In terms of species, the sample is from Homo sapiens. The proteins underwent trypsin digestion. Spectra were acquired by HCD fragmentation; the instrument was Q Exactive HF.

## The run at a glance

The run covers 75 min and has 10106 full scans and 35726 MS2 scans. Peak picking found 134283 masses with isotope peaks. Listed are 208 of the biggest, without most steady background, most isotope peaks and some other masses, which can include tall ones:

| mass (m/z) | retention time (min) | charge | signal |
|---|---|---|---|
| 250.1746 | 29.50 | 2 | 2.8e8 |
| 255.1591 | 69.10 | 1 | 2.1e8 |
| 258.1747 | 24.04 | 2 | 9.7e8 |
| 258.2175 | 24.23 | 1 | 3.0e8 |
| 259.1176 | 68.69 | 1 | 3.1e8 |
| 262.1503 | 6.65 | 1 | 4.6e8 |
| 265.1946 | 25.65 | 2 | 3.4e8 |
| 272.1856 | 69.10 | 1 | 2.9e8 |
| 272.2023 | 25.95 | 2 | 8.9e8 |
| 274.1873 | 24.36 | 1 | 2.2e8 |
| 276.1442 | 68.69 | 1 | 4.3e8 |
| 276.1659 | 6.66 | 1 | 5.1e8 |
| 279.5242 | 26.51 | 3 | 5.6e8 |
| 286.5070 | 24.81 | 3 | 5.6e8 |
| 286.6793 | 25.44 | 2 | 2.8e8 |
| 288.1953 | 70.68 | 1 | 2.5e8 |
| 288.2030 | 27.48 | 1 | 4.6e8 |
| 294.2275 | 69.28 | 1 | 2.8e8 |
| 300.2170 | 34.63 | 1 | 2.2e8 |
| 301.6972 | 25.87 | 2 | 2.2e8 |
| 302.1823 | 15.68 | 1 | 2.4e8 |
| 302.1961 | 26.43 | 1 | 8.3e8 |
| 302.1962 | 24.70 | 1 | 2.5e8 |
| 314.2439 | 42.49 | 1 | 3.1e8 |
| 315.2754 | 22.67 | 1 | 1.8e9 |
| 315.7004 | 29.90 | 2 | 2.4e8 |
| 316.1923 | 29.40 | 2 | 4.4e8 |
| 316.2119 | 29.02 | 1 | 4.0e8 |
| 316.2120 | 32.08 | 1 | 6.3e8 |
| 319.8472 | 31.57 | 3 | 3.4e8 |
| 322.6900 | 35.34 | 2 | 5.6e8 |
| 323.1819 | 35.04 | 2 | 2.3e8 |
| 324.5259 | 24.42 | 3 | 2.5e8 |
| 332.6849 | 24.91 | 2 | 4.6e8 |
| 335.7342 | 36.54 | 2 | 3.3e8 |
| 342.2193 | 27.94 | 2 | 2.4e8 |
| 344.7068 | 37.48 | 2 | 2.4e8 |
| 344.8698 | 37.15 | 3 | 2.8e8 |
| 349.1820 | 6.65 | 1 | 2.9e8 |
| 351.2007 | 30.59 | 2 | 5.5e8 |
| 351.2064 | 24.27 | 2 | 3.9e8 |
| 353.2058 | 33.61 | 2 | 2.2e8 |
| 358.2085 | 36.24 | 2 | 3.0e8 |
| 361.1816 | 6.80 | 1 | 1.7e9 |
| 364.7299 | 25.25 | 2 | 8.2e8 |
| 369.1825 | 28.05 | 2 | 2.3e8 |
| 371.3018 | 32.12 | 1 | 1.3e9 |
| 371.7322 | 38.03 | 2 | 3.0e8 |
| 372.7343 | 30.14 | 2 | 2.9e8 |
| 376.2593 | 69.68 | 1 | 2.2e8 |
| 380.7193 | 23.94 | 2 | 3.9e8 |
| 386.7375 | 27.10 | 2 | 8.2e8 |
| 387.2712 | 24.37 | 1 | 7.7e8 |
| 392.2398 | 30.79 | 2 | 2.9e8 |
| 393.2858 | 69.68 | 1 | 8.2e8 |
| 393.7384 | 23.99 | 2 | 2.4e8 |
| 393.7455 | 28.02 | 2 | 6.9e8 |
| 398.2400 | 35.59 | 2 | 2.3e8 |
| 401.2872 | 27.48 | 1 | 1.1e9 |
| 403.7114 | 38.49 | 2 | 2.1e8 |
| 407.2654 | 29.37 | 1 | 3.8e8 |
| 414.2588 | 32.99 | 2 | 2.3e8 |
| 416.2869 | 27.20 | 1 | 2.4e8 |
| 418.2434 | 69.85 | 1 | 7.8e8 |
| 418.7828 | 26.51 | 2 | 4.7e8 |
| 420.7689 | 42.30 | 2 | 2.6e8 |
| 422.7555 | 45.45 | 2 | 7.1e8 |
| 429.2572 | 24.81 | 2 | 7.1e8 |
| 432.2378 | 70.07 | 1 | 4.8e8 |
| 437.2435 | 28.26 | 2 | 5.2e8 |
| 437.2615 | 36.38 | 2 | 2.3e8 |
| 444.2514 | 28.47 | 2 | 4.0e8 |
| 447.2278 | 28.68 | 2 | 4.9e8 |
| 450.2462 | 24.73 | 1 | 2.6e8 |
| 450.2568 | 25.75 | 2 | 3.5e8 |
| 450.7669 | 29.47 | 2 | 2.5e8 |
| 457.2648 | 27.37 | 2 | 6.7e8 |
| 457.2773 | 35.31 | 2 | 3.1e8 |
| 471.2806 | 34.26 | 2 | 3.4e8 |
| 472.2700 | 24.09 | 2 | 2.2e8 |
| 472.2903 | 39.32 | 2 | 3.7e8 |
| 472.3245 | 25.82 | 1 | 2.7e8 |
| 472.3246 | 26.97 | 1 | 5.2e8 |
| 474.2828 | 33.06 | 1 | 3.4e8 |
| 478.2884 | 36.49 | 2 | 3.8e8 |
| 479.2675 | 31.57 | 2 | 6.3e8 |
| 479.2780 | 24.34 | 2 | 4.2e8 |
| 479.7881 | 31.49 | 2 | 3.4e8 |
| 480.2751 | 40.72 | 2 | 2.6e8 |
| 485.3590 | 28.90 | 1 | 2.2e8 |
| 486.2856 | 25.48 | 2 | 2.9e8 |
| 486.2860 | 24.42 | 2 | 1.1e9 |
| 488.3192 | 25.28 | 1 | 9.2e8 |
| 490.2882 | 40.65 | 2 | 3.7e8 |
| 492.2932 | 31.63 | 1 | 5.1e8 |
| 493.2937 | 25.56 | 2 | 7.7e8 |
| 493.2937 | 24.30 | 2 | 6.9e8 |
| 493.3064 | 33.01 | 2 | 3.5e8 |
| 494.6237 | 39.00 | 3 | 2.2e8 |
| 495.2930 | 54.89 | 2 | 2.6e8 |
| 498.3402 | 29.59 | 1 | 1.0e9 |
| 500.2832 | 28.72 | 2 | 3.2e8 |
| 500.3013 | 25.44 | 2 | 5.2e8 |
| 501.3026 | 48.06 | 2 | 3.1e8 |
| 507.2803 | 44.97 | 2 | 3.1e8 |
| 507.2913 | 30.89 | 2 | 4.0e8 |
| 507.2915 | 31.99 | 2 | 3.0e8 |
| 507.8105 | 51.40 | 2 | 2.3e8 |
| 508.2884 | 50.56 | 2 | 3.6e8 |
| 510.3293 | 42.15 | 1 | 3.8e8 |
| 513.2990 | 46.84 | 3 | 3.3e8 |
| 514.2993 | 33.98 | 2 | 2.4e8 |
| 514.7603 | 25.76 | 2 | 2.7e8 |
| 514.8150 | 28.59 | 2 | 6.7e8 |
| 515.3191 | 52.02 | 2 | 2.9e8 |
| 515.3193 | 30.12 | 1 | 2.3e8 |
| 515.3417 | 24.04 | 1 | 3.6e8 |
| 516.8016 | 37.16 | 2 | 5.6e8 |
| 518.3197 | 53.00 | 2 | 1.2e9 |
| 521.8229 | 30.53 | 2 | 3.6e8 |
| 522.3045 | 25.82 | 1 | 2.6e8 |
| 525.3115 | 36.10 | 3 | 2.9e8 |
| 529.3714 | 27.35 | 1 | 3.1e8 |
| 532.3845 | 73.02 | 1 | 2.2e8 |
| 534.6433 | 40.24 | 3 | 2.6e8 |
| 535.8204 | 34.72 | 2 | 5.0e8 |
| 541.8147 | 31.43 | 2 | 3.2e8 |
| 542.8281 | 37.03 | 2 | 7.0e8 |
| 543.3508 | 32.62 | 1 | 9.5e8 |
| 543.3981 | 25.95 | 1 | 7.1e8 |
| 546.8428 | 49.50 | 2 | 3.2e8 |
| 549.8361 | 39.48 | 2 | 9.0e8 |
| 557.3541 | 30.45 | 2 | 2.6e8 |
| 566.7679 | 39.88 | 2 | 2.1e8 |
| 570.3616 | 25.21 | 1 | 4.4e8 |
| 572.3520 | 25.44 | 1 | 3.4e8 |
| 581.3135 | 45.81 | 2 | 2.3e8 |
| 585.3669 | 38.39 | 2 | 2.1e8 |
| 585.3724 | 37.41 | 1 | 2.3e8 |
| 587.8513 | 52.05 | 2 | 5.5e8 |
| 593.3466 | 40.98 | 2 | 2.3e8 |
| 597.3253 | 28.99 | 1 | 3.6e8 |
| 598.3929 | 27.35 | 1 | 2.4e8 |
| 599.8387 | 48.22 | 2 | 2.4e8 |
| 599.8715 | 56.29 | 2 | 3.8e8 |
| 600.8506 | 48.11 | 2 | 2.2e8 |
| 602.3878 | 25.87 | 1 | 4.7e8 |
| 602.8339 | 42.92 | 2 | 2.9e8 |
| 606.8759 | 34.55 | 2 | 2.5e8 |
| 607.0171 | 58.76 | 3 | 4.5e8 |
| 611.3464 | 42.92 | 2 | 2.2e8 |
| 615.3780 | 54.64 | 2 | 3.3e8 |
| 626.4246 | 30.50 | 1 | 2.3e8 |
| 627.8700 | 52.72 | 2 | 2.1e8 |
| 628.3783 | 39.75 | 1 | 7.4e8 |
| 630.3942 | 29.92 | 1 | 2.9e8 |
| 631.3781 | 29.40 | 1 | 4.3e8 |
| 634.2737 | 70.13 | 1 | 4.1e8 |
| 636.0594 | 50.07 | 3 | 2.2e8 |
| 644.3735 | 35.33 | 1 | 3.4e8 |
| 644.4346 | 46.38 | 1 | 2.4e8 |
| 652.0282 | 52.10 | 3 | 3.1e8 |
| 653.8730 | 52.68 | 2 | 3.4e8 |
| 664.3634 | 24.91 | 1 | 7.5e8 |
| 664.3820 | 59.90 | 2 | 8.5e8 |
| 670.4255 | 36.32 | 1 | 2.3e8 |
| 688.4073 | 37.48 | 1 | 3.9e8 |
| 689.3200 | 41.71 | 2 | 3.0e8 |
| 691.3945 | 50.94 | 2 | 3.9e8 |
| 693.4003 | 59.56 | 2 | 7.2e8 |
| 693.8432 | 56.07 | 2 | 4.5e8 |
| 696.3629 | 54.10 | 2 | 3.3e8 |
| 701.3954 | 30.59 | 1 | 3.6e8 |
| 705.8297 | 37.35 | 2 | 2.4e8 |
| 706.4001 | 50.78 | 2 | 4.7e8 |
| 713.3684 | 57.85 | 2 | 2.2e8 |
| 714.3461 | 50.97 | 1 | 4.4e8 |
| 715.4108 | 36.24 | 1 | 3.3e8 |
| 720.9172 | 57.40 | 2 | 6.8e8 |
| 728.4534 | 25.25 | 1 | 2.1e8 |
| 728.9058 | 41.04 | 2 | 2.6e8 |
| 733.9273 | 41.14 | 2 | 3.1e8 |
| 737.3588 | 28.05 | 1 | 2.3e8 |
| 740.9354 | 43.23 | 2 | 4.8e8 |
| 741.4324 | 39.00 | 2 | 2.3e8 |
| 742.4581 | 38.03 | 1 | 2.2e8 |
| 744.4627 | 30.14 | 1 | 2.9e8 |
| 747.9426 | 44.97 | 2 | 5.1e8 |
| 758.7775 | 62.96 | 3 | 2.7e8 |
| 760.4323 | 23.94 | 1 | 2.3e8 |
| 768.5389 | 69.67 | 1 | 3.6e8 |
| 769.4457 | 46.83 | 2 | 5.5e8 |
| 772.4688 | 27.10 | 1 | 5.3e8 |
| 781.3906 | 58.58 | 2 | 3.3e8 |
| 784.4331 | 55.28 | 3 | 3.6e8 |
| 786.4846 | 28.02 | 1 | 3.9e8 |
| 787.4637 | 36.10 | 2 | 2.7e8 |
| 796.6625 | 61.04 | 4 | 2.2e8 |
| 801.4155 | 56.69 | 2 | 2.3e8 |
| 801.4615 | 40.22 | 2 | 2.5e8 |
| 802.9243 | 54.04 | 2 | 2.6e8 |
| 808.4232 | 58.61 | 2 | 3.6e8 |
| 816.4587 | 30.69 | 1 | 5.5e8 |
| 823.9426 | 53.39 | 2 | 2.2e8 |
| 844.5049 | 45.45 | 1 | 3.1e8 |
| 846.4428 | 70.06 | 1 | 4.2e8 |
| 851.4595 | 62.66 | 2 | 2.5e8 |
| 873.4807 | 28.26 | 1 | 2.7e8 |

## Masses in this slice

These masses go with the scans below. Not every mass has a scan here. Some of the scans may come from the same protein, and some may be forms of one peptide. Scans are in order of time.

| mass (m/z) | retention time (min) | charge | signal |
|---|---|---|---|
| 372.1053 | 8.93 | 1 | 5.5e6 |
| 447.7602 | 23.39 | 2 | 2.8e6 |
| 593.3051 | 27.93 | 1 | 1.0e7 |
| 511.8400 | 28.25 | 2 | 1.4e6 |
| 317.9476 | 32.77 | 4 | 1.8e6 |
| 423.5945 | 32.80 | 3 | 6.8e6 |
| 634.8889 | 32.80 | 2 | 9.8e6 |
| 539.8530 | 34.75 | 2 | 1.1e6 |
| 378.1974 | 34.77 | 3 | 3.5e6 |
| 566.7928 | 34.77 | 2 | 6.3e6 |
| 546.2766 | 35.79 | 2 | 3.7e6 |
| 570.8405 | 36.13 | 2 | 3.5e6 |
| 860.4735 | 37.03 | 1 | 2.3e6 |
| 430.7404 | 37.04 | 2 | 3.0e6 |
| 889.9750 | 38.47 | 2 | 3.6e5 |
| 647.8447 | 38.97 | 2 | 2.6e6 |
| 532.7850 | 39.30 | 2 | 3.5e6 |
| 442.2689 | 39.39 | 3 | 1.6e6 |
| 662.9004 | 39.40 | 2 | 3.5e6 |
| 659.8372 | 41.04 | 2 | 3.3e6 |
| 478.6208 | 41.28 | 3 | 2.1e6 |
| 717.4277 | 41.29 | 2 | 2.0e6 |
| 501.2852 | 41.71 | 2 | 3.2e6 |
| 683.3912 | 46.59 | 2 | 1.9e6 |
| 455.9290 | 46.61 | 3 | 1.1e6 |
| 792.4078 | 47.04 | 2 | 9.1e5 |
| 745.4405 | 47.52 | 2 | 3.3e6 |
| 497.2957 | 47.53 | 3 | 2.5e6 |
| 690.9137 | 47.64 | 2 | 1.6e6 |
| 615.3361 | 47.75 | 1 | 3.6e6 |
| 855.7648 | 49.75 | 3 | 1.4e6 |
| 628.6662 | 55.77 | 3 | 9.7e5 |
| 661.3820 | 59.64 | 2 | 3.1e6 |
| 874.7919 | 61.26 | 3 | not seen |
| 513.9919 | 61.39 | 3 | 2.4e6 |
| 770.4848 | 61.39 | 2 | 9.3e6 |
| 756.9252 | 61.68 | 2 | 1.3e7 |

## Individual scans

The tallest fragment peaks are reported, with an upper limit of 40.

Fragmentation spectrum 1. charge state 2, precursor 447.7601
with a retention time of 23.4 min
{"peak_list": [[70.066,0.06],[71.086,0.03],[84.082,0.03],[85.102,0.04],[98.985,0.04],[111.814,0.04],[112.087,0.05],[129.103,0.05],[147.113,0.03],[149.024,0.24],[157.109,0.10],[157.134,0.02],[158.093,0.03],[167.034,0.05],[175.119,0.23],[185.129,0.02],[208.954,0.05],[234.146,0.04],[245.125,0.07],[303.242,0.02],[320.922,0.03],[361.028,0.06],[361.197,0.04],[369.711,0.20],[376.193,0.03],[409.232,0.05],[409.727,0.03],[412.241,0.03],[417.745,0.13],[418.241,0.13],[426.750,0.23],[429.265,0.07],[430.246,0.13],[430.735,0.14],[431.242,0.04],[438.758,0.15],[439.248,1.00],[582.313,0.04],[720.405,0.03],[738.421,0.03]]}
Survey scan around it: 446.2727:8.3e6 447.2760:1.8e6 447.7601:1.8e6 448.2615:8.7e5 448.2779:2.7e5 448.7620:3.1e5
Explained peaks: 175.119: y1 +R, 582.313: y5, 738.421: y6 +R, 369.711: y6++, 720.405: b6, 157.109: y1-H2O, 158.093: y1-NH3, 361.197: y6-NH3++, 438.758: prec-H2O++, 439.248: prec-NH3++, 112.087: immonium R-NH3
Match: RRHVGNR
ID confidence: more likely than not, 80%
Next best: none of these (less likely, 20%)

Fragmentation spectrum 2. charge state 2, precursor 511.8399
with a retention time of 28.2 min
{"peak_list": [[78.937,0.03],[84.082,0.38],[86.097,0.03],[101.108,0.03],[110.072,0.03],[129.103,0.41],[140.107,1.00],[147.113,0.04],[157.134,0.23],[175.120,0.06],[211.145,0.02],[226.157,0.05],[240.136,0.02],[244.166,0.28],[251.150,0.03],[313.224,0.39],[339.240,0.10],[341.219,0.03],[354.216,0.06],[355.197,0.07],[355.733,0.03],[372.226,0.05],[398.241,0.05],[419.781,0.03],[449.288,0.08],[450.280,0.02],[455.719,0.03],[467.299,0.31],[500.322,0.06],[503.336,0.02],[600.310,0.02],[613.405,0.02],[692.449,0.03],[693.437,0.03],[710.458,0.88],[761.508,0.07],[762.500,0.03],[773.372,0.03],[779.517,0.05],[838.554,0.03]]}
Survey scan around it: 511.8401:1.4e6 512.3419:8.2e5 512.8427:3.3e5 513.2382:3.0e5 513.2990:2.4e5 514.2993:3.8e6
Explained peaks: 147.113: y1 +K, 244.166: y2 +P, 372.226: y3 +Q, 500.322: y4 +K, 613.405: y5 +L, 710.458: y6 +P, 355.733: y6++, 838.554: y7 +K, 419.781: y7++, 313.224: b2 +K(+56.03)K, 779.517: b6, 129.103: y1-H2O, 226.157: y2-H2O, 354.216: y3-H2O, 355.197: y3-NH3, 693.437: y6-NH3, 761.508: b6-H2O, 157.134: a1, 211.145: internal-PL, 339.240: internal-KPL, 467.299: internal-PLKQ, 84.082: immonium K-NH3, 86.097: immonium L/I, 101.108: immonium K
Match: K(+56.03)KPLKQPK
ID confidence: more likely than not, 80%
Next best: (+56.03)-KKPLKQPK (less likely, 10%)
The doubt is over which residue is modified.

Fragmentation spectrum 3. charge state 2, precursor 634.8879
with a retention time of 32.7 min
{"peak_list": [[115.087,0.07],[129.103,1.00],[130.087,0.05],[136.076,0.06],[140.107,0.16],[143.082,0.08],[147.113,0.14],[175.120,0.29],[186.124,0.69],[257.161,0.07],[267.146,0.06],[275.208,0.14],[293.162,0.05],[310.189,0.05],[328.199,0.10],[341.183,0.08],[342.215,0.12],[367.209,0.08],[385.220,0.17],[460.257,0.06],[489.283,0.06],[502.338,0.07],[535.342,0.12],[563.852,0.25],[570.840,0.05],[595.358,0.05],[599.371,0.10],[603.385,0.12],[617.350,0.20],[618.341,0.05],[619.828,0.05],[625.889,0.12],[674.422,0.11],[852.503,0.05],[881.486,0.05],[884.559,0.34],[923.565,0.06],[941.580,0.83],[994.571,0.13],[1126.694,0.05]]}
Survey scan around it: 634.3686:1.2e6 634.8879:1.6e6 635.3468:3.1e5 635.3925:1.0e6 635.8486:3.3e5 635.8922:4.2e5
Explained peaks: 147.113: y1 +K, 275.208: y2 +K, 502.338: y5 +GGI, 603.385: y6 +T, 674.422: y7 +A, 884.559: y9 +PL, 941.580: y10 +G, 535.342: y11++ +K, 1126.694: y12 +G, 563.852: y12++, 599.371: y13++ +A, 143.082: b2 +AA, 328.199: b4 +GK, 385.220: b5 +G, 595.358: b7 +PL, 881.486: b11, 994.571: b12 +I, 129.103: y1-H2O, 130.087: y1-NH3, 923.565: y10-H2O, 310.189: b4-H2O, 367.209: b5-H2O, 115.087: a2, 625.889: prec-H2O++, 186.124: internal-GK, 257.161: internal-AGK
Match: AAGKGPLATGGIKK
ID confidence: almost certain, 99%

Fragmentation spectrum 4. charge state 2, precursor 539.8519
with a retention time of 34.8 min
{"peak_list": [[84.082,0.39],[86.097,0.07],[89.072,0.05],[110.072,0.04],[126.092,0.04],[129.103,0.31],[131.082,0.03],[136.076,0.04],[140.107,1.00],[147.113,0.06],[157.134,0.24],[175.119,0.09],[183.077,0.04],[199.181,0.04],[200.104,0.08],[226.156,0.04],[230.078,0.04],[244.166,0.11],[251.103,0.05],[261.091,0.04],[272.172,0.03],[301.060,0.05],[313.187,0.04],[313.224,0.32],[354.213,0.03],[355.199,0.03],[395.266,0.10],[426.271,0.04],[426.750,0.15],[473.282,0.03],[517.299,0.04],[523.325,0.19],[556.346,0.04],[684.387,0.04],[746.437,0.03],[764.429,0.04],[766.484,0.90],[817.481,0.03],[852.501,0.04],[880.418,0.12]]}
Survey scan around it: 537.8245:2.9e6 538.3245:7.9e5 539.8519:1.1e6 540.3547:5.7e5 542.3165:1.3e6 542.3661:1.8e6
Explained peaks: 147.113: y1 +K, 244.166: y2 +P, 556.346: y4 +K(+56.03)Q, 766.484: y6 +PL, 313.224: b2 +K(+56.03)K, 129.103: y1-H2O, 226.156: y2-H2O, 354.213: y3-H2O, 355.199: y3-NH3, 157.134: a1, 395.266: internal-PLK(+56.03), 426.271: internal-LK(+56.03)Q, 523.325: internal-PLK(+56.03)Q, 84.082: immonium K-NH3, 86.097: immonium L/I
Match: K(+56.03)KPLK(+56.03)QPK
ID confidence: more likely than not, 75%
Next best: KK(+56.03)PLK(+56.03)QPK (less likely, 15%)
The doubt is over which residue is modified.

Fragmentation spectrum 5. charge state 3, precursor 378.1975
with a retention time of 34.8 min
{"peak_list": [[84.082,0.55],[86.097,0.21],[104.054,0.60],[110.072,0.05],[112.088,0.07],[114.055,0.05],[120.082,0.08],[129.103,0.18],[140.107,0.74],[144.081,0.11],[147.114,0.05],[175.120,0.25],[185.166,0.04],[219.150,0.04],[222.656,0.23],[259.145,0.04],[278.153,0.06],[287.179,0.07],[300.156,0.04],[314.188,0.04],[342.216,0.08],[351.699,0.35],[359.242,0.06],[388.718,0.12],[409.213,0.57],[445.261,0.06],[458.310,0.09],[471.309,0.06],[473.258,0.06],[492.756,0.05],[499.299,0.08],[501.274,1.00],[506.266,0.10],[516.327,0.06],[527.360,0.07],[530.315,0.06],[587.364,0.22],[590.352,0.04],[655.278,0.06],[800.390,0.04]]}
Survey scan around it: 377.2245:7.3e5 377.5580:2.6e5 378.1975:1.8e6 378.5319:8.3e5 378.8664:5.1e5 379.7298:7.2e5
Explained peaks: 175.120: y1 +R, 222.656: y3++ +LR, 287.179: y4++ +E, 351.699: y5++ +E, 409.213: y6++ +D, 501.274: y7++ +K(+56.03), 800.390: y6-NH3, 492.756: y7-NH3++, 300.156: internal-K(+56.03)D, 86.097: immonium L/I, 104.054: immonium M, 112.088: immonium R-NH3
Match: MK(+56.03)DEELRR
ID confidence: highly likely, 90%

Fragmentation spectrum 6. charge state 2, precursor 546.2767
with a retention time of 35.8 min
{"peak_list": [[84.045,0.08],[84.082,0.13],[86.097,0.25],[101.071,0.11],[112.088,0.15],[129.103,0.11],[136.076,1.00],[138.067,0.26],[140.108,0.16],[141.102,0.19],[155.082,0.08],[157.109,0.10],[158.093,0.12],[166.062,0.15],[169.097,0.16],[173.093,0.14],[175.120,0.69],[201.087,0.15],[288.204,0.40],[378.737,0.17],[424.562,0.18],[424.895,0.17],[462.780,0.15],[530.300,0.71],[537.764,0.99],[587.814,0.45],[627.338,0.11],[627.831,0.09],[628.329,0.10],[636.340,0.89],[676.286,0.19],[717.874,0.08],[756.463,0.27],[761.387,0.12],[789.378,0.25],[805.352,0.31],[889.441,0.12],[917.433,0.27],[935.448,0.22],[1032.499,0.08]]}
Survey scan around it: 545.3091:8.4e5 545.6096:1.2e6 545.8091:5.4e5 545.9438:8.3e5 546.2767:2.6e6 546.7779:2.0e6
Explained peaks: 175.120: y1 +R, 935.448: y7, 676.286: b5, 789.378: b6 +L, 917.433: b7 +Q, 157.109: y1-H2O, 158.093: y1-NH3, 761.387: a6, 889.441: a7, 537.764: prec-NH3++, 84.045: immonium E-H2O, 86.097: immonium L/I, 101.071: immonium Q, 112.088: immonium R-NH3
Match: RMQEMLQR
ID confidence: almost certain, 99%

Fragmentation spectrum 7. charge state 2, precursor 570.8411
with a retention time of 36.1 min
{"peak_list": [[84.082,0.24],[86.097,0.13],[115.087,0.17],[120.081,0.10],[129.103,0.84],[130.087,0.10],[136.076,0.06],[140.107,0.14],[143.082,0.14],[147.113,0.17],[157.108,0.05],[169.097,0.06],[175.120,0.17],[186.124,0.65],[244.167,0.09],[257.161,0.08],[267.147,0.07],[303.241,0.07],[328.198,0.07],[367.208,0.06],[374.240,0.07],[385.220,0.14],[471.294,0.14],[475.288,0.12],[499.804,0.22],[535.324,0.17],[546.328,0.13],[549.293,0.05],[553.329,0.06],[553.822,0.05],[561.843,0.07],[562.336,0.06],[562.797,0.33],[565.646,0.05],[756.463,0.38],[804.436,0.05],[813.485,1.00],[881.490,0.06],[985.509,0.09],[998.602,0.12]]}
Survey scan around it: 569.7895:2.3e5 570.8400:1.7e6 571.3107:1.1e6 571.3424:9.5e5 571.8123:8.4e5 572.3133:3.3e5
Relative to scan 3, the neutral mass is about 128.09 Da lighter. The peaks in common include that scan's b2, b4, b5, b11 and y1. Moved by the same mass: scan 3's y5 to 374.240 (y4 here), y6 to 475.288 (y5 here), y7 to 546.328 (y6 here), y9 to 756.463 (y8 here), y10 to 813.485 (y9 here).
Explained peaks: 147.113: y1 +K, 374.240: y4 +GGI, 475.288: y5 +T, 546.328: y6 +A, 756.463: y8 +PL, 813.485: y9 +G, 471.294: y10++ +K, 998.602: y11 +G, 499.804: y11++, 535.324: y12++ +A, 143.082: b2 +AA, 328.198: b4 +GK, 385.220: b5 +G, 881.490: b11, 129.103: y1-H2O, 130.087: y1-NH3, 367.208: b5-H2O, 115.087: a2, 186.124: internal-GK, 257.161: internal-AGK, 84.082: immonium K-NH3, 86.097: immonium L/I
Match: AAGKGPLATGGIK
ID confidence: almost certain, 99%

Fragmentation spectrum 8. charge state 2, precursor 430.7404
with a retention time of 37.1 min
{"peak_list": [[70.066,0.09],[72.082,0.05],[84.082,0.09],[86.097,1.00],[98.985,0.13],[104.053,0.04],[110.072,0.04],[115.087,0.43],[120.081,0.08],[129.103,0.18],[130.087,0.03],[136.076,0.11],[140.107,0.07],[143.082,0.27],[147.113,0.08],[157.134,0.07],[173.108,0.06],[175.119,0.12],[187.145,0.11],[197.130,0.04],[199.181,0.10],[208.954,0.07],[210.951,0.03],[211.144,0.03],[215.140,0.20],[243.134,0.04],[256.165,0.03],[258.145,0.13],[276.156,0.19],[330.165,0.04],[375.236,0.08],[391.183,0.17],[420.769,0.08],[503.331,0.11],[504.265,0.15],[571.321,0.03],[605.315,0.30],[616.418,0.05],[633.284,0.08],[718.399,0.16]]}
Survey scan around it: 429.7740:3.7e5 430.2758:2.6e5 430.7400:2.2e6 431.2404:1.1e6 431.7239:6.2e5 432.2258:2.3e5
Explained peaks: 147.113: y1 +K, 276.156: y2 +E, 391.183: y3 +D, 504.265: y4 +I, 605.315: y5 +T, 718.399: y6 +L, 143.082: b2 +AA, 256.165: b3 +L, 129.103: y1-H2O, 130.087: y1-NH3, 258.145: y2-H2O, 115.087: a2, 187.145: internal-LT-CO, 197.130: internal-LT-H2O, 215.140: internal-LT, 330.165: internal-TID, 84.082: immonium K-NH3, 86.097: immonium L/I
Match: AALTIDEK
ID confidence: almost certain, 99%

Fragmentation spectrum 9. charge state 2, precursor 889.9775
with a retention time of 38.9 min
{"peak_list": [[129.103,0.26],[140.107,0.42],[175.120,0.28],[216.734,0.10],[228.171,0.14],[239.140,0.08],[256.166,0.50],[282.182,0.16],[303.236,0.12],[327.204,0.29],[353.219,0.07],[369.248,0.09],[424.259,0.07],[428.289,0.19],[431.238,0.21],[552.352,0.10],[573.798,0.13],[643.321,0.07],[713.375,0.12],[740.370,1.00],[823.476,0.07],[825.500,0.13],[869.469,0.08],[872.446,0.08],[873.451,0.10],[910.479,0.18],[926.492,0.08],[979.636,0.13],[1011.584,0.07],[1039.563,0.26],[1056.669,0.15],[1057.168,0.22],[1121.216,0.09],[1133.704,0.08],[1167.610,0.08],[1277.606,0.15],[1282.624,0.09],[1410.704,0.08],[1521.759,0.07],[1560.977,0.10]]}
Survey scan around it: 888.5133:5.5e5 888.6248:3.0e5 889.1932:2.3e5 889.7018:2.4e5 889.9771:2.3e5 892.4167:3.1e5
Explained peaks: 175.120: y1 +R, 431.238: y3 +QQ, 643.321: y5 +PD, 740.370: y6 +P, 910.479: y8 +GI, 1167.610: y10 +KE, 1282.624: y11 +D, 1410.704: y12 +Q, 256.166: b2 +AK(+56.03), 369.248: b3 +I, 869.469: b7, 926.492: b8 +G, 1039.563: b9 +I, 239.140: b2-NH3, 228.171: a2, 1011.584: a9
Match: AK(+56.03)IQDKEGIPPDQQR
ID confidence: highly likely, 90%

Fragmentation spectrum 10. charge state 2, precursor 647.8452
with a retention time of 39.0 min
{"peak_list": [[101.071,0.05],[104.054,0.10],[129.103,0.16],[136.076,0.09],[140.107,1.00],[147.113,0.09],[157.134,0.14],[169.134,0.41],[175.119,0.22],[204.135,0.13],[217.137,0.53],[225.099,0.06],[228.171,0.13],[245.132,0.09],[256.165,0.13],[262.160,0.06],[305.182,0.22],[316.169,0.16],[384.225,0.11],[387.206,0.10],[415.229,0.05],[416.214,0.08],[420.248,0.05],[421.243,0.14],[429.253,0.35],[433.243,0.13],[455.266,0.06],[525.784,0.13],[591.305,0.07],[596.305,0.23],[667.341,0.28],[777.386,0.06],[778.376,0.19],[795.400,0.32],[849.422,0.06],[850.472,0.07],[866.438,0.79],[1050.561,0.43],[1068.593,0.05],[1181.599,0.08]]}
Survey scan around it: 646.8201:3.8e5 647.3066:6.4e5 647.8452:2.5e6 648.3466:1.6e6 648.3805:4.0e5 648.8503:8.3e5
Explained peaks: 147.113: y1 +K, 204.135: y2 +G, 305.182: y3 +T, 433.243: y4 +Q, 596.305: y5 +Y, 667.341: y6 +A, 795.400: y7 +Q, 866.438: y8 +A, 1050.561: y9 +K(+56.03), 525.784: y9++, 1181.599: y10 +M, 591.305: y10++, 245.132: b2 +IM, 429.253: b3 +K(+56.03), 129.103: y1-H2O, 415.229: y4-H2O, 416.214: y4-NH3, 777.386: y7-H2O, 778.376: y7-NH3, 217.137: a2, 228.171: internal-K(+56.03)A-CO, 256.165: internal-K(+56.03)A, 316.169: internal-MK(+56.03), 384.225: internal-K(+56.03)AQ, 387.206: internal-MK(+56.03)A, 101.071: immonium Q, 104.054: immonium M, 136.076: immonium Y
Match: IMK(+56.03)AQAYQTGK
ID confidence: highly likely, 90%

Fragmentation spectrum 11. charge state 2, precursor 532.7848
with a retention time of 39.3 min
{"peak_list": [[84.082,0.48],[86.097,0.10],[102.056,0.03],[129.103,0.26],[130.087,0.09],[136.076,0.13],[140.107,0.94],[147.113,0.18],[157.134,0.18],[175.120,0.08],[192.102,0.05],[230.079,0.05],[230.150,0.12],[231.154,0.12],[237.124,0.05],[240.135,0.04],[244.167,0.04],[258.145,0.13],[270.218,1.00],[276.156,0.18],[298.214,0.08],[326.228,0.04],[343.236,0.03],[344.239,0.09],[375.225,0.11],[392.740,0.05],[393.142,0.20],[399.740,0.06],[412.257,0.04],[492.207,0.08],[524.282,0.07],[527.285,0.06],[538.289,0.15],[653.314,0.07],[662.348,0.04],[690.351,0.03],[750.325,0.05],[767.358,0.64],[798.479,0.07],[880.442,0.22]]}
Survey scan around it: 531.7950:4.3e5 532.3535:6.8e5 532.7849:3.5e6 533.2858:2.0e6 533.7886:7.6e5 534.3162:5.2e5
Explained peaks: 147.113: y1 +K, 276.156: y2 +E, 375.225: y3 +V, 538.289: y4 +Y, 653.314: y5 +D, 767.358: y6 +N, 880.442: y7 +I, 298.214: b2 +K(+56.03)I, 412.257: b3 +N, 527.285: b4 +D, 690.351: b5 +Y, 129.103: y1-H2O, 130.087: y1-NH3, 258.145: y2-H2O, 157.134: a1, 270.218: a2, 662.348: a5, 230.079: internal-ND, 393.142: internal-NDY, 492.207: internal-NDYV, 84.082: immonium K-NH3, 86.097: immonium L/I, 102.056: immonium E, 136.076: immonium Y
Match: K(+56.03)INDYVEK
ID confidence: highly likely, 85%
Next best: none of these (less likely, 15%)

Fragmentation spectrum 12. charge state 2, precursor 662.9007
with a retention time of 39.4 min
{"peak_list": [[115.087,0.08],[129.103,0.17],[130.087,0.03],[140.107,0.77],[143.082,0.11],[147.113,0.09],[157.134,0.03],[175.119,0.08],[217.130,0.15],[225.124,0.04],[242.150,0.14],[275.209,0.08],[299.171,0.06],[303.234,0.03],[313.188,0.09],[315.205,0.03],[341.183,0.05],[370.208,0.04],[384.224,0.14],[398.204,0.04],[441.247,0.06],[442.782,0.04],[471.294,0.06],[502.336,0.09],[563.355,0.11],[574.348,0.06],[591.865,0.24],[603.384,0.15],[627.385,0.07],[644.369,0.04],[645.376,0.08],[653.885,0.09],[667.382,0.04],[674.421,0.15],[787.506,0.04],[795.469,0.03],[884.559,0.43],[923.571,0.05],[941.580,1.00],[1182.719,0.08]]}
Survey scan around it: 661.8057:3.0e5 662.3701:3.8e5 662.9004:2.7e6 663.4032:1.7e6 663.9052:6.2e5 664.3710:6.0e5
Against scan 3, the neutral mass is about 56.03 Da heavier. Recurring here: scan 3's b2, y1, y2, y5, y6, y7, y9 and y10. Shifted by that mass, divided by the ion's charge: that scan's b4 to 384.224, b5 to 441.247, y11++ to 563.355, y12 to 1182.719, y12++ to 591.865.
Explained peaks: 147.113: y1 +K, 275.209: y2 +K, 502.336: y5 +GGI, 603.384: y6 +T, 674.421: y7 +A, 787.506: y8 +L, 884.559: y9 +P, 442.782: y9++, 941.580: y10 +G, 471.294: y10++, 563.355: y11++ +K(+56.03), 1182.719: y12 +G, 591.865: y12++, 627.385: y13++ +A, 143.082: b2 +AA, 384.224: b4 +GK(+56.03), 441.247: b5 +G, 129.103: y1-H2O, 130.087: y1-NH3, 923.571: y10-H2O, 115.087: a2, 242.150: internal-GK(+56.03), 299.171: internal-GK(+56.03)G, 313.188: internal-AGK(+56.03), 370.208: internal-AGK(+56.03)G
Match: AAGK(+56.03)GPLATGGIKK
ID confidence: highly likely, 90%

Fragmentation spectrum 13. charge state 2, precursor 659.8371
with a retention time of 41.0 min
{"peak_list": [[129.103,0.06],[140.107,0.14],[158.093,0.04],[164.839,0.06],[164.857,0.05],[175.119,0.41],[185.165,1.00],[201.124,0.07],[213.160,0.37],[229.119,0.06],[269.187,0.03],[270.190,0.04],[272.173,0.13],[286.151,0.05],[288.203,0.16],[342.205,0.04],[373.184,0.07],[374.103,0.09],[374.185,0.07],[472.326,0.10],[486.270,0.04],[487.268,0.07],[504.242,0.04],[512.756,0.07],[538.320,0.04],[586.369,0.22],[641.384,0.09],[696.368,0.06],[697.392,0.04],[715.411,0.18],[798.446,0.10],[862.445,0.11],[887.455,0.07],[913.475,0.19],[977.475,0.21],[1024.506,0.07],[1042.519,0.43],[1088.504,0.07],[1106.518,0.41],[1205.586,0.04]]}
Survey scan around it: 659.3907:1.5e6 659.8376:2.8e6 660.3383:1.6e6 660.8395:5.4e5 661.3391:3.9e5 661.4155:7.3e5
Explained peaks: 175.119: y1 +R, 288.203: y2 +I, 472.326: y3 +K(+56.03), 586.369: y4 +N, 715.411: y5 +E, 862.445: y6 +M(+15.99), 977.475: y7 +D, 1106.518: y8 +E, 1205.586: y9 +V, 213.160: b2 +LV, 342.205: b3 +E, 158.093: y1-NH3, 798.446: y6-CH4SO, 913.475: y7-CH4SO, 1042.519: y8-CH4SO, 1088.504: y8-H2O, 185.165: a2, 201.124: internal-VE-CO, 229.119: internal-VE
Match: LVEDM(+15.99)ENK(+56.03)IR
ID confidence: highly likely, 90%

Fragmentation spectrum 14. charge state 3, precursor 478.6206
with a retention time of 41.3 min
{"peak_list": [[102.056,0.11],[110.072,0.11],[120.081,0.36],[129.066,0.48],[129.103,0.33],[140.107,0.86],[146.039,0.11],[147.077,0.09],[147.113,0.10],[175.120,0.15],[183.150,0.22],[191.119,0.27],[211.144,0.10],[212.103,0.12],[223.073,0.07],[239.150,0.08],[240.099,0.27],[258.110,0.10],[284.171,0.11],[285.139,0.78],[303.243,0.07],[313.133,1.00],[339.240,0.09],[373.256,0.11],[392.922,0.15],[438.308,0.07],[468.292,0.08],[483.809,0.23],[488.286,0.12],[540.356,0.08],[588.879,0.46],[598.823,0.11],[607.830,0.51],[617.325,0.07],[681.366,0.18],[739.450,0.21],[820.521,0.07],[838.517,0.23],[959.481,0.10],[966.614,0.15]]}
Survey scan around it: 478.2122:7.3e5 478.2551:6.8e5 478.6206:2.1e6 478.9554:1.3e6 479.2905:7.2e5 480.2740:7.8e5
Explained peaks: 147.113: y1 +K, 284.171: y2 +H, 468.292: y4 +AL, 739.450: y6 +SK(+56.03), 838.517: y7 +V, 966.614: y8 +K, 483.809: y8++, 540.356: y9++ +L, 588.879: y10++ +P, 392.922: y10+++, 258.110: b2 +EQ, 129.103: y1-H2O, 240.099: b2-H2O, 102.056: a1, 339.240: internal-PLK, 438.308: internal-PLKV, 110.072: immonium H
Match: EQPLKVSK(+56.03)ALHK
ID confidence: highly likely, 85%
Next best: none of these (less likely, 15%)

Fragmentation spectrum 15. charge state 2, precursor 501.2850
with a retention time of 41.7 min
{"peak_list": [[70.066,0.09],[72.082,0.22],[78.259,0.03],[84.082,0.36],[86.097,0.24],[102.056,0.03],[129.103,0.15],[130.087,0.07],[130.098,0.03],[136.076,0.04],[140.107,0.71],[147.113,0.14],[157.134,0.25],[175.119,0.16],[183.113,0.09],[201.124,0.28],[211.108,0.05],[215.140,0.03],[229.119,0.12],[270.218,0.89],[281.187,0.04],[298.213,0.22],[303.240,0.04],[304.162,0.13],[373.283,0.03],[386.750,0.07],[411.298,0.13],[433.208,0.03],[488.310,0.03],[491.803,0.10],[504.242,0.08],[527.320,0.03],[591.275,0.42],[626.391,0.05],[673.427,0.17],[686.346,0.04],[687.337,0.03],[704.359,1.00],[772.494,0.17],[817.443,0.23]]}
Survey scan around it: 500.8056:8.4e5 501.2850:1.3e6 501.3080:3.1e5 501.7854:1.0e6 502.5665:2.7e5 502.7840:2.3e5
Explained peaks: 175.119: y1 +R, 304.162: y2 +E, 433.208: y3 +E, 504.242: y4 +A, 591.275: y5 +S, 704.359: y6 +L, 817.443: y7 +L, 298.213: b2 +K(+56.03)L, 411.298: b3 +L, 686.346: y6-H2O, 687.337: y6-NH3, 281.187: b2-NH3, 157.134: a1, 270.218: a2, 183.113: internal-LS-H2O, 201.124: internal-LS, 86.097: immonium L/I, 102.056: immonium E
Match: K(+56.03)LLSAEER
ID confidence: highly likely, 85%
Next best: none of these (less likely, 15%)

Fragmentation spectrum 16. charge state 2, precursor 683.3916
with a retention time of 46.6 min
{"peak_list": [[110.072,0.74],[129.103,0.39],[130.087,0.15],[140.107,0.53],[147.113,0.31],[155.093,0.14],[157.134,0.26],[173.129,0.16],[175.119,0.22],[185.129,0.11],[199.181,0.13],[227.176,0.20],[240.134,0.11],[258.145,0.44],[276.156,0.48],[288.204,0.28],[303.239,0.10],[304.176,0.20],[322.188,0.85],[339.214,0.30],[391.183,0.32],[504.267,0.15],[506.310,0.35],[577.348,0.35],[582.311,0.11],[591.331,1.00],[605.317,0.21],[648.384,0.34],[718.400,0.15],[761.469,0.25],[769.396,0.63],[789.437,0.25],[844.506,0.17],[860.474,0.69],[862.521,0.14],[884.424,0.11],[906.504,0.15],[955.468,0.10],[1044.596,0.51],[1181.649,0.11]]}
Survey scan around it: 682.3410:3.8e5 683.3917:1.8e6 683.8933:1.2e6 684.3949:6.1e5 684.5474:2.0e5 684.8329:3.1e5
Relative to scan 8, this peptide measures about 505.30 Da heavier. Shared peaks include that scan's y1, y2, y3, y4, y5 and y6. Moved by the same mass: that scan's b2 to 648.384 (b6 here), b3 to 761.469 (b7 here).
Explained peaks: 147.113: y1 +K, 276.156: y2 +E, 391.183: y3 +D, 504.267: y4 +I, 605.317: y5 +T, 718.400: y6 +L, 789.437: y7 +A, 860.474: y8 +A, 1044.596: y9 +K(+56.03), 1181.649: y10 +H, 591.331: y10++, 185.129: b2 +AL, 322.188: b3 +H, 506.310: b4 +K(+56.03), 577.348: b5 +A, 648.384: b6 +A, 761.469: b7 +L, 862.521: b8 +T, 129.103: y1-H2O, 130.087: y1-NH3, 258.145: y2-H2O, 304.176: b3-H2O, 844.506: b8-H2O, 157.134: a2, 110.072: immonium H
Match: ALHK(+56.03)AALTIDEK
ID confidence: highly likely, 90%

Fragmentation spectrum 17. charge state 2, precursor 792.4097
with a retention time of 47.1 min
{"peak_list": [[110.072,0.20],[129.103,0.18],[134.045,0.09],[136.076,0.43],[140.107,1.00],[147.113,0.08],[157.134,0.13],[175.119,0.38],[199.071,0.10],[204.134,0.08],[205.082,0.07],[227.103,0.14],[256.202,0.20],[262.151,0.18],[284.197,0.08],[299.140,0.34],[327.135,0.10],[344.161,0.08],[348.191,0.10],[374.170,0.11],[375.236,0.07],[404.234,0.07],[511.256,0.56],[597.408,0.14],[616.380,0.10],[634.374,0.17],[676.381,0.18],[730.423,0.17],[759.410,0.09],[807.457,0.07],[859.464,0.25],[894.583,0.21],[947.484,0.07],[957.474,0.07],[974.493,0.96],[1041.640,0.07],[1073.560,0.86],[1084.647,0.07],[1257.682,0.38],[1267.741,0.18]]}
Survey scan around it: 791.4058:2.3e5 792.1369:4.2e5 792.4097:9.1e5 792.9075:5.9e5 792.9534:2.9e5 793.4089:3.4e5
Explained peaks: 175.119: y1 +R, 262.151: y2 +S, 375.236: y3 +I, 616.380: y5 +GK(+56.03), 730.423: y6 +N, 859.464: y7 +E, 974.493: y8 +D, 1073.560: y9 +V, 1257.682: y10 +K(+56.03), 327.135: b2 +YY, 511.256: b3 +K(+56.03), 957.474: y8-NH3, 299.140: a2, 256.202: internal-K(+56.03)V-CO, 284.197: internal-K(+56.03)V, 348.191: internal-YK(+56.03), 136.076: immonium Y
Match: YYK(+56.03)VDENGK(+56.03)ISR
ID confidence: highly likely, 90%

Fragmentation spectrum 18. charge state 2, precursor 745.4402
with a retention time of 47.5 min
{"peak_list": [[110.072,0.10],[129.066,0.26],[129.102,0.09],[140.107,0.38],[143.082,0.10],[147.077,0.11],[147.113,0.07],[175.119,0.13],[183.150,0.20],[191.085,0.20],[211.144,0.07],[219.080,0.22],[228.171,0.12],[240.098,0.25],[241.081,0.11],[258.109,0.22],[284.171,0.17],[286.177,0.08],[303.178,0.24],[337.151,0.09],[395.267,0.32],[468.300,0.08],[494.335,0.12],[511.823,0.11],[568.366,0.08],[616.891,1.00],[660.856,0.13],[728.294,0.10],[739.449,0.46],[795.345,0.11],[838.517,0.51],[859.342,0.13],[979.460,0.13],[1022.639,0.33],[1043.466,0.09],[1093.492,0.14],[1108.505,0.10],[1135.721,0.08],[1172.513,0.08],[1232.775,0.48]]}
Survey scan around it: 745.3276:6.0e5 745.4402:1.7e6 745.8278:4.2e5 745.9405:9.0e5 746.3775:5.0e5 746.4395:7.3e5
Compared with scan 14, the neutral mass is about 56.03 Da heavier. Recurring here: that scan's b2, y1, y2, y6 and y7. Moved by the same mass, divided by the ion's charge: that scan's y8 to 1022.639, y8++ to 511.823, y9++ to 568.366, y10++ to 616.891.
Explained peaks: 147.113: y1 +K, 284.171: y2 +H, 739.449: y6, 838.517: y7 +V, 1022.639: y8 +K(+56.03), 511.823: y8++, 1135.721: y9 +L, 568.366: y9++, 1232.775: y10 +P, 616.891: y10++, 258.109: b2 +EQ, 129.102: y1-H2O, 240.098: b2-H2O, 241.081: b2-NH3, 337.151: b3-H2O, 183.150: internal-PL-CO, 211.144: internal-PL, 395.267: internal-PLK(+56.03), 494.335: internal-PLK(+56.03)V, 110.072: immonium H
Match: EQPLK(+56.03)VSK(+56.03)ALHK
ID confidence: highly likely, 90%

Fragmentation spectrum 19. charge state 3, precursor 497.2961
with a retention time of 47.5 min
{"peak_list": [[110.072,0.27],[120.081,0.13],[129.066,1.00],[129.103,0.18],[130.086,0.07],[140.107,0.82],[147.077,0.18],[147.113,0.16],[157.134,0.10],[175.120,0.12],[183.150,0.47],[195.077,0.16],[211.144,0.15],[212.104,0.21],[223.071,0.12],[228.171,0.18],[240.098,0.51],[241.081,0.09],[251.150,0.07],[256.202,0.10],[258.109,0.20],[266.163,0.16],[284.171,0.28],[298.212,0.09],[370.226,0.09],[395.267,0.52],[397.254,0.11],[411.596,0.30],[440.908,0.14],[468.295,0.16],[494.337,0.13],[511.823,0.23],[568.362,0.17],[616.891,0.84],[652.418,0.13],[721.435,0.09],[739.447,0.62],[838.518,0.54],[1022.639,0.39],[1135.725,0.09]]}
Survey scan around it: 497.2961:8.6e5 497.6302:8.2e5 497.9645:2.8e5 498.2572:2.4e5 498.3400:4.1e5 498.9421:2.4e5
Same neutral mass as scan 18, at another charge and at about the same time. Recurring here: that scan's y2, y6, y7, y8, y8++, y9, y9++ and y10++.
Explained peaks: 147.113: y1 +K, 284.171: y2 +H, 397.254: y3 +L, 468.295: y4 +A, 652.418: y5 +K(+56.03), 739.447: y6 +S, 370.226: y6++, 838.518: y7 +V, 1022.639: y8 +K(+56.03), 511.823: y8++, 1135.725: y9 +L, 568.362: y9++, 616.891: y10++ +P, 411.596: y10+++, 258.109: b2 +EQ, 129.103: y1-H2O, 130.086: y1-NH3, 266.163: y2-H2O, 721.435: y6-H2O, 240.098: b2-H2O, 241.081: b2-NH3, 183.150: internal-PL-CO, 211.144: internal-PL, 251.150: internal-LH, 298.212: internal-LK(+56.03), 395.267: internal-PLK(+56.03), 494.337: internal-PLK(+56.03)V, 110.072: immonium H
Match: EQPLK(+56.03)VSK(+56.03)ALHK
ID confidence: highly likely, 90%

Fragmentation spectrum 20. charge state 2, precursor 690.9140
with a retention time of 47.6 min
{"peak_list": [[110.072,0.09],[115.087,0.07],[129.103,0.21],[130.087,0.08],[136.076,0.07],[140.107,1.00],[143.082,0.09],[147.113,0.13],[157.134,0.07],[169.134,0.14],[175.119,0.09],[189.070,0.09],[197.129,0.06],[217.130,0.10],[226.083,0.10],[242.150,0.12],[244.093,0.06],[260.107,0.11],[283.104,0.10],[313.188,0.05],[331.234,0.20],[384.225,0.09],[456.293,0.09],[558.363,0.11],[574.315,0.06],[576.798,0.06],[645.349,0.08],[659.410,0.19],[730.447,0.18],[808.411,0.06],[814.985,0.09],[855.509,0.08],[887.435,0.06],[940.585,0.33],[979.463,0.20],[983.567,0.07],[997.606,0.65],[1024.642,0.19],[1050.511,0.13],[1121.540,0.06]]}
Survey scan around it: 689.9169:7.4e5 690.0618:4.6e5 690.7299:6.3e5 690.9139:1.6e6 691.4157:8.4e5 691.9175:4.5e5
Relative to scan 12, the neutral mass is about 56.03 Da heavier. Shared peaks include that scan's b2, b4 and y1. Shifted by that mass: scan 12's y2 to 331.234, y5 to 558.363, y6 to 659.410, y7 to 730.447, y9 to 940.585.
Explained peaks: 147.113: y1 +K, 331.234: y2 +K(+56.03), 558.363: y5 +GGI, 659.410: y6 +T, 730.447: y7 +A, 940.585: y9 +PL, 997.606: y10 +G, 143.082: b2 +AA, 384.225: b4 +GK(+56.03), 129.103: y1-H2O, 130.087: y1-NH3, 115.087: a2, 313.188: internal-AGK(+56.03)
Match: AAGK(+56.03)GPLATGGIK(+56.03)K
ID confidence: highly likely, 90%

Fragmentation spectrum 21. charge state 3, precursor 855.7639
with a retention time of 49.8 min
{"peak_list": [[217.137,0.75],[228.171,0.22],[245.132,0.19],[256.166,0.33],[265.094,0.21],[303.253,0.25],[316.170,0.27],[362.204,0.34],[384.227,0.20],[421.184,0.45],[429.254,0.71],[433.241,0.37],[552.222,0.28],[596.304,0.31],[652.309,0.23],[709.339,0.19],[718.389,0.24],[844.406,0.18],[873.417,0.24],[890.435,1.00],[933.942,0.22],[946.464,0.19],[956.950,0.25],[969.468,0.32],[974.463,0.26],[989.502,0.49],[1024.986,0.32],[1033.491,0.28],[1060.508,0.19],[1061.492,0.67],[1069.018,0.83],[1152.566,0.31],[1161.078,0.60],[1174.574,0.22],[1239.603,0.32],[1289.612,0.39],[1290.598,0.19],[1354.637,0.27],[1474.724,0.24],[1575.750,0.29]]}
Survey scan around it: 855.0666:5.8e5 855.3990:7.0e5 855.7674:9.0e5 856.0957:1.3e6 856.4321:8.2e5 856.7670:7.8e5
Relative to scan 10, this peptide measures about 1270.59 Da heavier. The peaks in common include scan 10's b2 and b3. Moved by the same mass, divided by the ion's charge: that scan's y2 to 1474.724 (y13 here), y3 to 1575.750 (y14 here), y9++ to 1161.078 (y20++ here).
Explained peaks: 362.204: y3 +SQK, 433.241: y4 +A, 596.304: y5 +Y, 873.417: y7 +NY, 974.463: y8 +T, 1061.492: y9 +S, 1174.574: y10 +I, 1289.612: y11 +D, 1474.724: y13 +GK, 1575.750: y14 +T, 933.942: y16++ +YQ, 969.468: y17++ +A, 1033.491: y18++ +Q, 1069.018: y19++ +A, 1161.078: y20++ +K(+56.03), 245.132: b2 +IM, 429.254: b3 +K(+56.03), 1024.986: y18-NH3++, 1060.508: y19-NH3++, 1152.566: y20-NH3++, 217.137: a2, 228.171: internal-K(+56.03)A-CO, 256.166: internal-K(+56.03)A, 316.170: internal-MK(+56.03), 384.227: internal-K(+56.03)AQ
Match: IMK(+56.03)AQAYQTGKDISTNYYASQK
ID confidence: highly likely, 90%

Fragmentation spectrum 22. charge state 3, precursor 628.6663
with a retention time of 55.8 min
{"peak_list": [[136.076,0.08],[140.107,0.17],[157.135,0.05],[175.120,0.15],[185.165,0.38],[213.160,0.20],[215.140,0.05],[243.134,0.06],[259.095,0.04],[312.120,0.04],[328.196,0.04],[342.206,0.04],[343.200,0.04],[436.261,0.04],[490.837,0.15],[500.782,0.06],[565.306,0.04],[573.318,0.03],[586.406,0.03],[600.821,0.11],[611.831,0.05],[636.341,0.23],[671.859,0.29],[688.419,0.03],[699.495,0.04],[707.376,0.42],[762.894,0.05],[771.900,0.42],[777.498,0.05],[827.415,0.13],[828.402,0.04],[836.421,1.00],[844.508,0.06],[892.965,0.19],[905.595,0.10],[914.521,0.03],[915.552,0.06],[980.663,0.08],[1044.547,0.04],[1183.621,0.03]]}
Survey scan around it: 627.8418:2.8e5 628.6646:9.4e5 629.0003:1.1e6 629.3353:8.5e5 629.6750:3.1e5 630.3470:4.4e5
Explained peaks: 175.120: y1 +R, 436.261: y7++, 500.782: y8++ +E, 565.306: y9++ +E, 600.821: y10++ +A, 636.341: y11++ +A, 671.859: y12++ +A, 707.376: y13++ +A, 771.900: y14++ +E, 836.421: y15++ +E, 892.965: y16++ +L, 213.160: b2 +VL, 342.206: b3 +E, 1183.621: y10-NH3, 762.894: y14-H2O++, 827.415: y15-H2O++, 185.165: a2, 215.140: internal-LE-CO, 243.134: internal-LE, 259.095: internal-EE
Match: VLEEAAAAEEGLRELQR
ID confidence: almost certain, 99%

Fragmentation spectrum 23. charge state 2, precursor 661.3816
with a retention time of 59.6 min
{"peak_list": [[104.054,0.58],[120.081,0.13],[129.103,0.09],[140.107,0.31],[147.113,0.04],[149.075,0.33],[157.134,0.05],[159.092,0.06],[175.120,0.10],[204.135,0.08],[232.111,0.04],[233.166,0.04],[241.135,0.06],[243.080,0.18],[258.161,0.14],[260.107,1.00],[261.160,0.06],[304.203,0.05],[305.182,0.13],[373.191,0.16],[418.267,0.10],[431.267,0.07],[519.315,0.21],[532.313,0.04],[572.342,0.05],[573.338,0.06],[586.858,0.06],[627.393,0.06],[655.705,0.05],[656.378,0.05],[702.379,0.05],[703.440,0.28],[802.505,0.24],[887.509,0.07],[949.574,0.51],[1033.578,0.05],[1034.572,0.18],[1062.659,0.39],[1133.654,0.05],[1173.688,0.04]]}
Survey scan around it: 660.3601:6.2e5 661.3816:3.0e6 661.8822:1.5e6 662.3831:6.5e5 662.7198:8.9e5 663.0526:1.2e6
Explained peaks: 147.113: y1 +K, 204.135: y2 +G, 305.182: y3 +T, 418.267: y4 +L, 519.315: y5 +T, 703.440: y6 +K(+56.03), 802.505: y7 +V, 949.574: y8 +F, 1062.659: y9 +I, 260.107: b2 +MQ, 373.191: b3 +I, 129.103: y1-H2O, 1173.688: y10-NH3, 586.858: y10-H2O++, 243.080: b2-NH3, 232.111: a2, 233.166: internal-IF-CO, 261.160: internal-IF, 431.267: internal-FVK(+56.03), 532.313: internal-FVK(+56.03)T, 104.054: immonium M, 120.081: immonium F
Match: MQIFVK(+56.03)TLTGK
ID confidence: highly likely, 90%

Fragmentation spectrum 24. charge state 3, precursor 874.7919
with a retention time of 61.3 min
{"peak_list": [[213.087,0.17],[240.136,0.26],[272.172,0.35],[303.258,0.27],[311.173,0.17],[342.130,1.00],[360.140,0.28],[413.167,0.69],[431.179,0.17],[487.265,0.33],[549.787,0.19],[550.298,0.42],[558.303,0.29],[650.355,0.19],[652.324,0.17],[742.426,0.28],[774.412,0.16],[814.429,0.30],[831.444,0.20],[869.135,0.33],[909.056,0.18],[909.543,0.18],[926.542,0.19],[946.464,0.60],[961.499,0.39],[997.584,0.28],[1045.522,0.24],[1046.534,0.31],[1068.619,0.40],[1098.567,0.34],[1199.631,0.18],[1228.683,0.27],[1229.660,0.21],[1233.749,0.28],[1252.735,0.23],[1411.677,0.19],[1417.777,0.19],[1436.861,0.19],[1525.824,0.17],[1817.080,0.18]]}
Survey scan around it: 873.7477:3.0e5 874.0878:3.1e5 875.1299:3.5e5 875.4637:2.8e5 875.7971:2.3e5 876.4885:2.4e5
Explained peaks: 814.429: y7, 961.499: y8 +F, 1098.567: b10, 549.787: b10++, 831.444: b14++
Match: RIPWTAASSQLK(+56.03)EHFAQFGHVR
ID confidence: less likely, 30%
Next best: none of these (more likely than not, 70%)

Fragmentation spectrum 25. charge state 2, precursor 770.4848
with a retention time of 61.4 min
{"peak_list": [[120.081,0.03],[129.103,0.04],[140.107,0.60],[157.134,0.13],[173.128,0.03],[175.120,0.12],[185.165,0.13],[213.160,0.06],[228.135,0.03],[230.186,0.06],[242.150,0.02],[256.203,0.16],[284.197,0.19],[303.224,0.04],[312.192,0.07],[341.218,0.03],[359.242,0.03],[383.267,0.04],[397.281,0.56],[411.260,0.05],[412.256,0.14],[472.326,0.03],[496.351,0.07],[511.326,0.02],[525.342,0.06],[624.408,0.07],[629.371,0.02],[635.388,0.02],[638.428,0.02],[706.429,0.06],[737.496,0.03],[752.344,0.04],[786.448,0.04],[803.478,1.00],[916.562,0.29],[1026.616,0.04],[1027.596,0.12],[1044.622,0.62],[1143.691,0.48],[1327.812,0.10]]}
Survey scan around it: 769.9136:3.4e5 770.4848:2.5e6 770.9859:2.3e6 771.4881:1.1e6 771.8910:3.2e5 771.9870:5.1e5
Explained peaks: 175.120: y1 +R, 359.242: y2 +K(+56.03), 472.326: y3 +L, 635.388: y4 +Y, 706.429: y5 +A, 803.478: y6 +P, 916.562: y7 +L, 1044.622: y8 +Q, 1143.691: y9 +V, 1327.812: y10 +K(+56.03), 213.160: b2 +IV, 397.281: b3 +K(+56.03), 496.351: b4 +V, 624.408: b5 +Q, 737.496: b6 +L, 786.448: y6-NH3, 1027.596: y8-NH3, 185.165: a2, 228.135: internal-VQ, 242.150: internal-QL, 256.203: internal-VK(+56.03)-CO, 284.197: internal-VK(+56.03), 341.218: internal-VQL, 383.267: internal-VK(+56.03)V, 412.256: internal-K(+56.03)VQ, 511.326: internal-VK(+56.03)VQ, 525.342: internal-K(+56.03)VQL, 629.371: internal-PAYLK(+56.03)
Match: IVK(+56.03)VQLPAYLK(+56.03)R
ID confidence: highly likely, 90%

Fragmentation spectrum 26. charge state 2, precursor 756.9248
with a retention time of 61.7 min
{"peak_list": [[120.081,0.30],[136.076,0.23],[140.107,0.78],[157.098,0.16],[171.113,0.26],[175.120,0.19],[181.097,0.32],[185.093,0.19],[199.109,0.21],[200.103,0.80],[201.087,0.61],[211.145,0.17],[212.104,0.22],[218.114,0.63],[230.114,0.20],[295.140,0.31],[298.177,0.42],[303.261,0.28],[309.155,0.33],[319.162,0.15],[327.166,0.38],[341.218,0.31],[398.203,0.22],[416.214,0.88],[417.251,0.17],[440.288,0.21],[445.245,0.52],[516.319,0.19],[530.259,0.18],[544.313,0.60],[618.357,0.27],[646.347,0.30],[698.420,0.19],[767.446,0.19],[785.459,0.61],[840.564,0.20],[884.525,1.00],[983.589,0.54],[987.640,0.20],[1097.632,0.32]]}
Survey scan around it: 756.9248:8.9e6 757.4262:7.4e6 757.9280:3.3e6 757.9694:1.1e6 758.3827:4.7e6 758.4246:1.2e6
Explained peaks: 218.114: y2 +QA, 319.162: y3 +T, 416.214: y4 +P, 530.259: y5 +N, 185.093: b2 +SP, 298.177: b3 +L, 445.245: b4 +F, 544.313: b5 +V, 785.459: b7 +GK(+56.03), 884.525: b8 +V, 983.589: b9 +V, 1097.632: b10 +N, 200.103: y2-H2O, 201.087: y2-NH3, 398.203: y4-H2O, 767.446: b7-H2O, 157.098: a2, 417.251: a4, 516.319: a5, 171.113: internal-PT-CO, 181.097: internal-PT-H2O, 199.109: internal-PT, 211.145: internal-PL, 212.104: internal-NP, 230.114: internal-TQ, 309.155: internal-PTQ-H2O, 327.166: internal-PTQ, 341.218: internal-VGK(+56.03), 440.288: internal-VGK(+56.03)V, 698.420: internal-PLFVGK(+56.03), 120.081: immonium F
Match: SPLFVGK(+56.03)VVNPTQA
ID confidence: highly likely, 90%

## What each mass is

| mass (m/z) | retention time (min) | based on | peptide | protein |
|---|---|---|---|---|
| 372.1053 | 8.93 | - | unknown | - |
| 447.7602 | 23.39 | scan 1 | RRHVGNR (uncertain) | TRA2B, if the peptide is right |
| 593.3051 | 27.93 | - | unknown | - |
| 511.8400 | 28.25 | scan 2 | K(+56.03)KPLKQPK (site uncertain) | TMA7 |
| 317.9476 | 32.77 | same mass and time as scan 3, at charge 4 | AAGKGPLATGGIKK | TMA7 |
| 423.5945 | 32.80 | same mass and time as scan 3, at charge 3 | AAGKGPLATGGIKK | TMA7 |
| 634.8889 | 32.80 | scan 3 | AAGKGPLATGGIKK | TMA7 |
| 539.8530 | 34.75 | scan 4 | K(+56.03)KPLK(+56.03)QPK (site uncertain) | TMA7 |
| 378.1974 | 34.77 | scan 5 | MK(+56.03)DEELRR | SEPTIN5 |
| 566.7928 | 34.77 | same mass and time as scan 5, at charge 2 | MK(+56.03)DEELRR | SEPTIN5 |
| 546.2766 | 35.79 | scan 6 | RMQEMLQR | SEPTIN5 |
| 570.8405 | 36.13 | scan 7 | AAGKGPLATGGIK | TMA7 |
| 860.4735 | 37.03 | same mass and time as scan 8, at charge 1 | AALTIDEK | SERPINA1 of Bos taurus, a contaminant |
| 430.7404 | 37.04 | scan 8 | AALTIDEK | SERPINA1 of Bos taurus, a contaminant |
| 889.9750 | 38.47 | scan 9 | AK(+56.03)IQDKEGIPPDQQR | RPS27A (or a close relative) |
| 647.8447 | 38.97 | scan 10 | IMK(+56.03)AQAYQTGK | HSP90B1 (or a close relative) |
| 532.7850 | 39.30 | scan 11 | K(+56.03)INDYVEK | SERPINA1 of Bos taurus, a contaminant |
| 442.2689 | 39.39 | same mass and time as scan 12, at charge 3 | AAGK(+56.03)GPLATGGIKK | TMA7 |
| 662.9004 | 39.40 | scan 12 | AAGK(+56.03)GPLATGGIKK | TMA7 |
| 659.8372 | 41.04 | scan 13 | LVEDM(+15.99)ENK(+56.03)IR | CAPZB |
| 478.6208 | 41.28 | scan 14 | EQPLKVSK(+56.03)ALHK | SERPINA1 of Bos taurus, a contaminant |
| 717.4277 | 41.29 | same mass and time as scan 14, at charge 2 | EQPLKVSK(+56.03)ALHK | SERPINA1 of Bos taurus, a contaminant |
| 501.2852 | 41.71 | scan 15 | K(+56.03)LLSAEER | SEPTIN5 |
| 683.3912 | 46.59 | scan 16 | ALHK(+56.03)AALTIDEK | SERPINA1 of Bos taurus, a contaminant |
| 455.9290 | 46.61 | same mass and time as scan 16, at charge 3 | ALHK(+56.03)AALTIDEK | SERPINA1 of Bos taurus, a contaminant |
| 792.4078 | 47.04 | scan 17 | YYK(+56.03)VDENGK(+56.03)ISR | RPS27A |
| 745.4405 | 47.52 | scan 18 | EQPLK(+56.03)VSK(+56.03)ALHK | SERPINA1 of Bos taurus, a contaminant |
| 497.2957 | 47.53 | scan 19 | EQPLK(+56.03)VSK(+56.03)ALHK | SERPINA1 of Bos taurus, a contaminant |
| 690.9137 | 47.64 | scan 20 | AAGK(+56.03)GPLATGGIK(+56.03)K | TMA7 |
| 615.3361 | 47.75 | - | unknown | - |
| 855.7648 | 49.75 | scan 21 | IMK(+56.03)AQAYQTGKDISTNYYASQK | HSP90B1 |
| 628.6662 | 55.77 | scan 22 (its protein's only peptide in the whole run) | VLEEAAAAEEGLRELQR | DAPK3 (rests on one peptide) |
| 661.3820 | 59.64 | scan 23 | MQIFVK(+56.03)TLTGK | RPS27A (or a close relative) |
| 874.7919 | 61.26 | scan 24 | RIPWTAASSQLK(+56.03)EHFAQFGHVR (only a guess) | SLIRP, if the peptide is right |
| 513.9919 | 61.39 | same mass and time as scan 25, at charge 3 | IVK(+56.03)VQLPAYLK(+56.03)R | CISD2 |
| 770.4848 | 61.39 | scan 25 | IVK(+56.03)VQLPAYLK(+56.03)R | CISD2 |
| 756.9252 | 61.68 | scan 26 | SPLFVGK(+56.03)VVNPTQA | SERPINA1 of Bos taurus, a contaminant |

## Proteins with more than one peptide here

- Scans 2, 3, 4, 7, 12 and 20: 3 peptides of Translation machinery-associated protein 7 (TMA7, Q9Y2S6). These scans cover residues 9-16 and 47-60 of its 64 residues.
- Scans 5, 6 and 15: 3 peptides of Septin-5 (SEPTIN5, Q99719). These scans cover residues 74-81 and 347-361 of its 369 residues.
- Scans 8, 11, 14, 16, 18, 19 and 26: 5 peptides of Alpha-1-antiproteinase (SERPINA1, P34955, Bos taurus), a common contaminant. These scans cover residues 178-185, 346-365 and 403-416 of its 416 residues.
- Scans 9, 17 and 23: 3 peptides of Ubiquitin-ribosomal protein eS31 fusion protein (RPS27A, P62979). These scans cover residues 1-11, 28-42 and 105-116 of its 156 residues. 2 of the peptides could also come from a close relative.
- Scans 10 and 21: 2 peptides of Endoplasmin (HSP90B1, P14625). These scans cover residues 661-682 of its 803 residues. 1 of the peptides could also come from a close relative.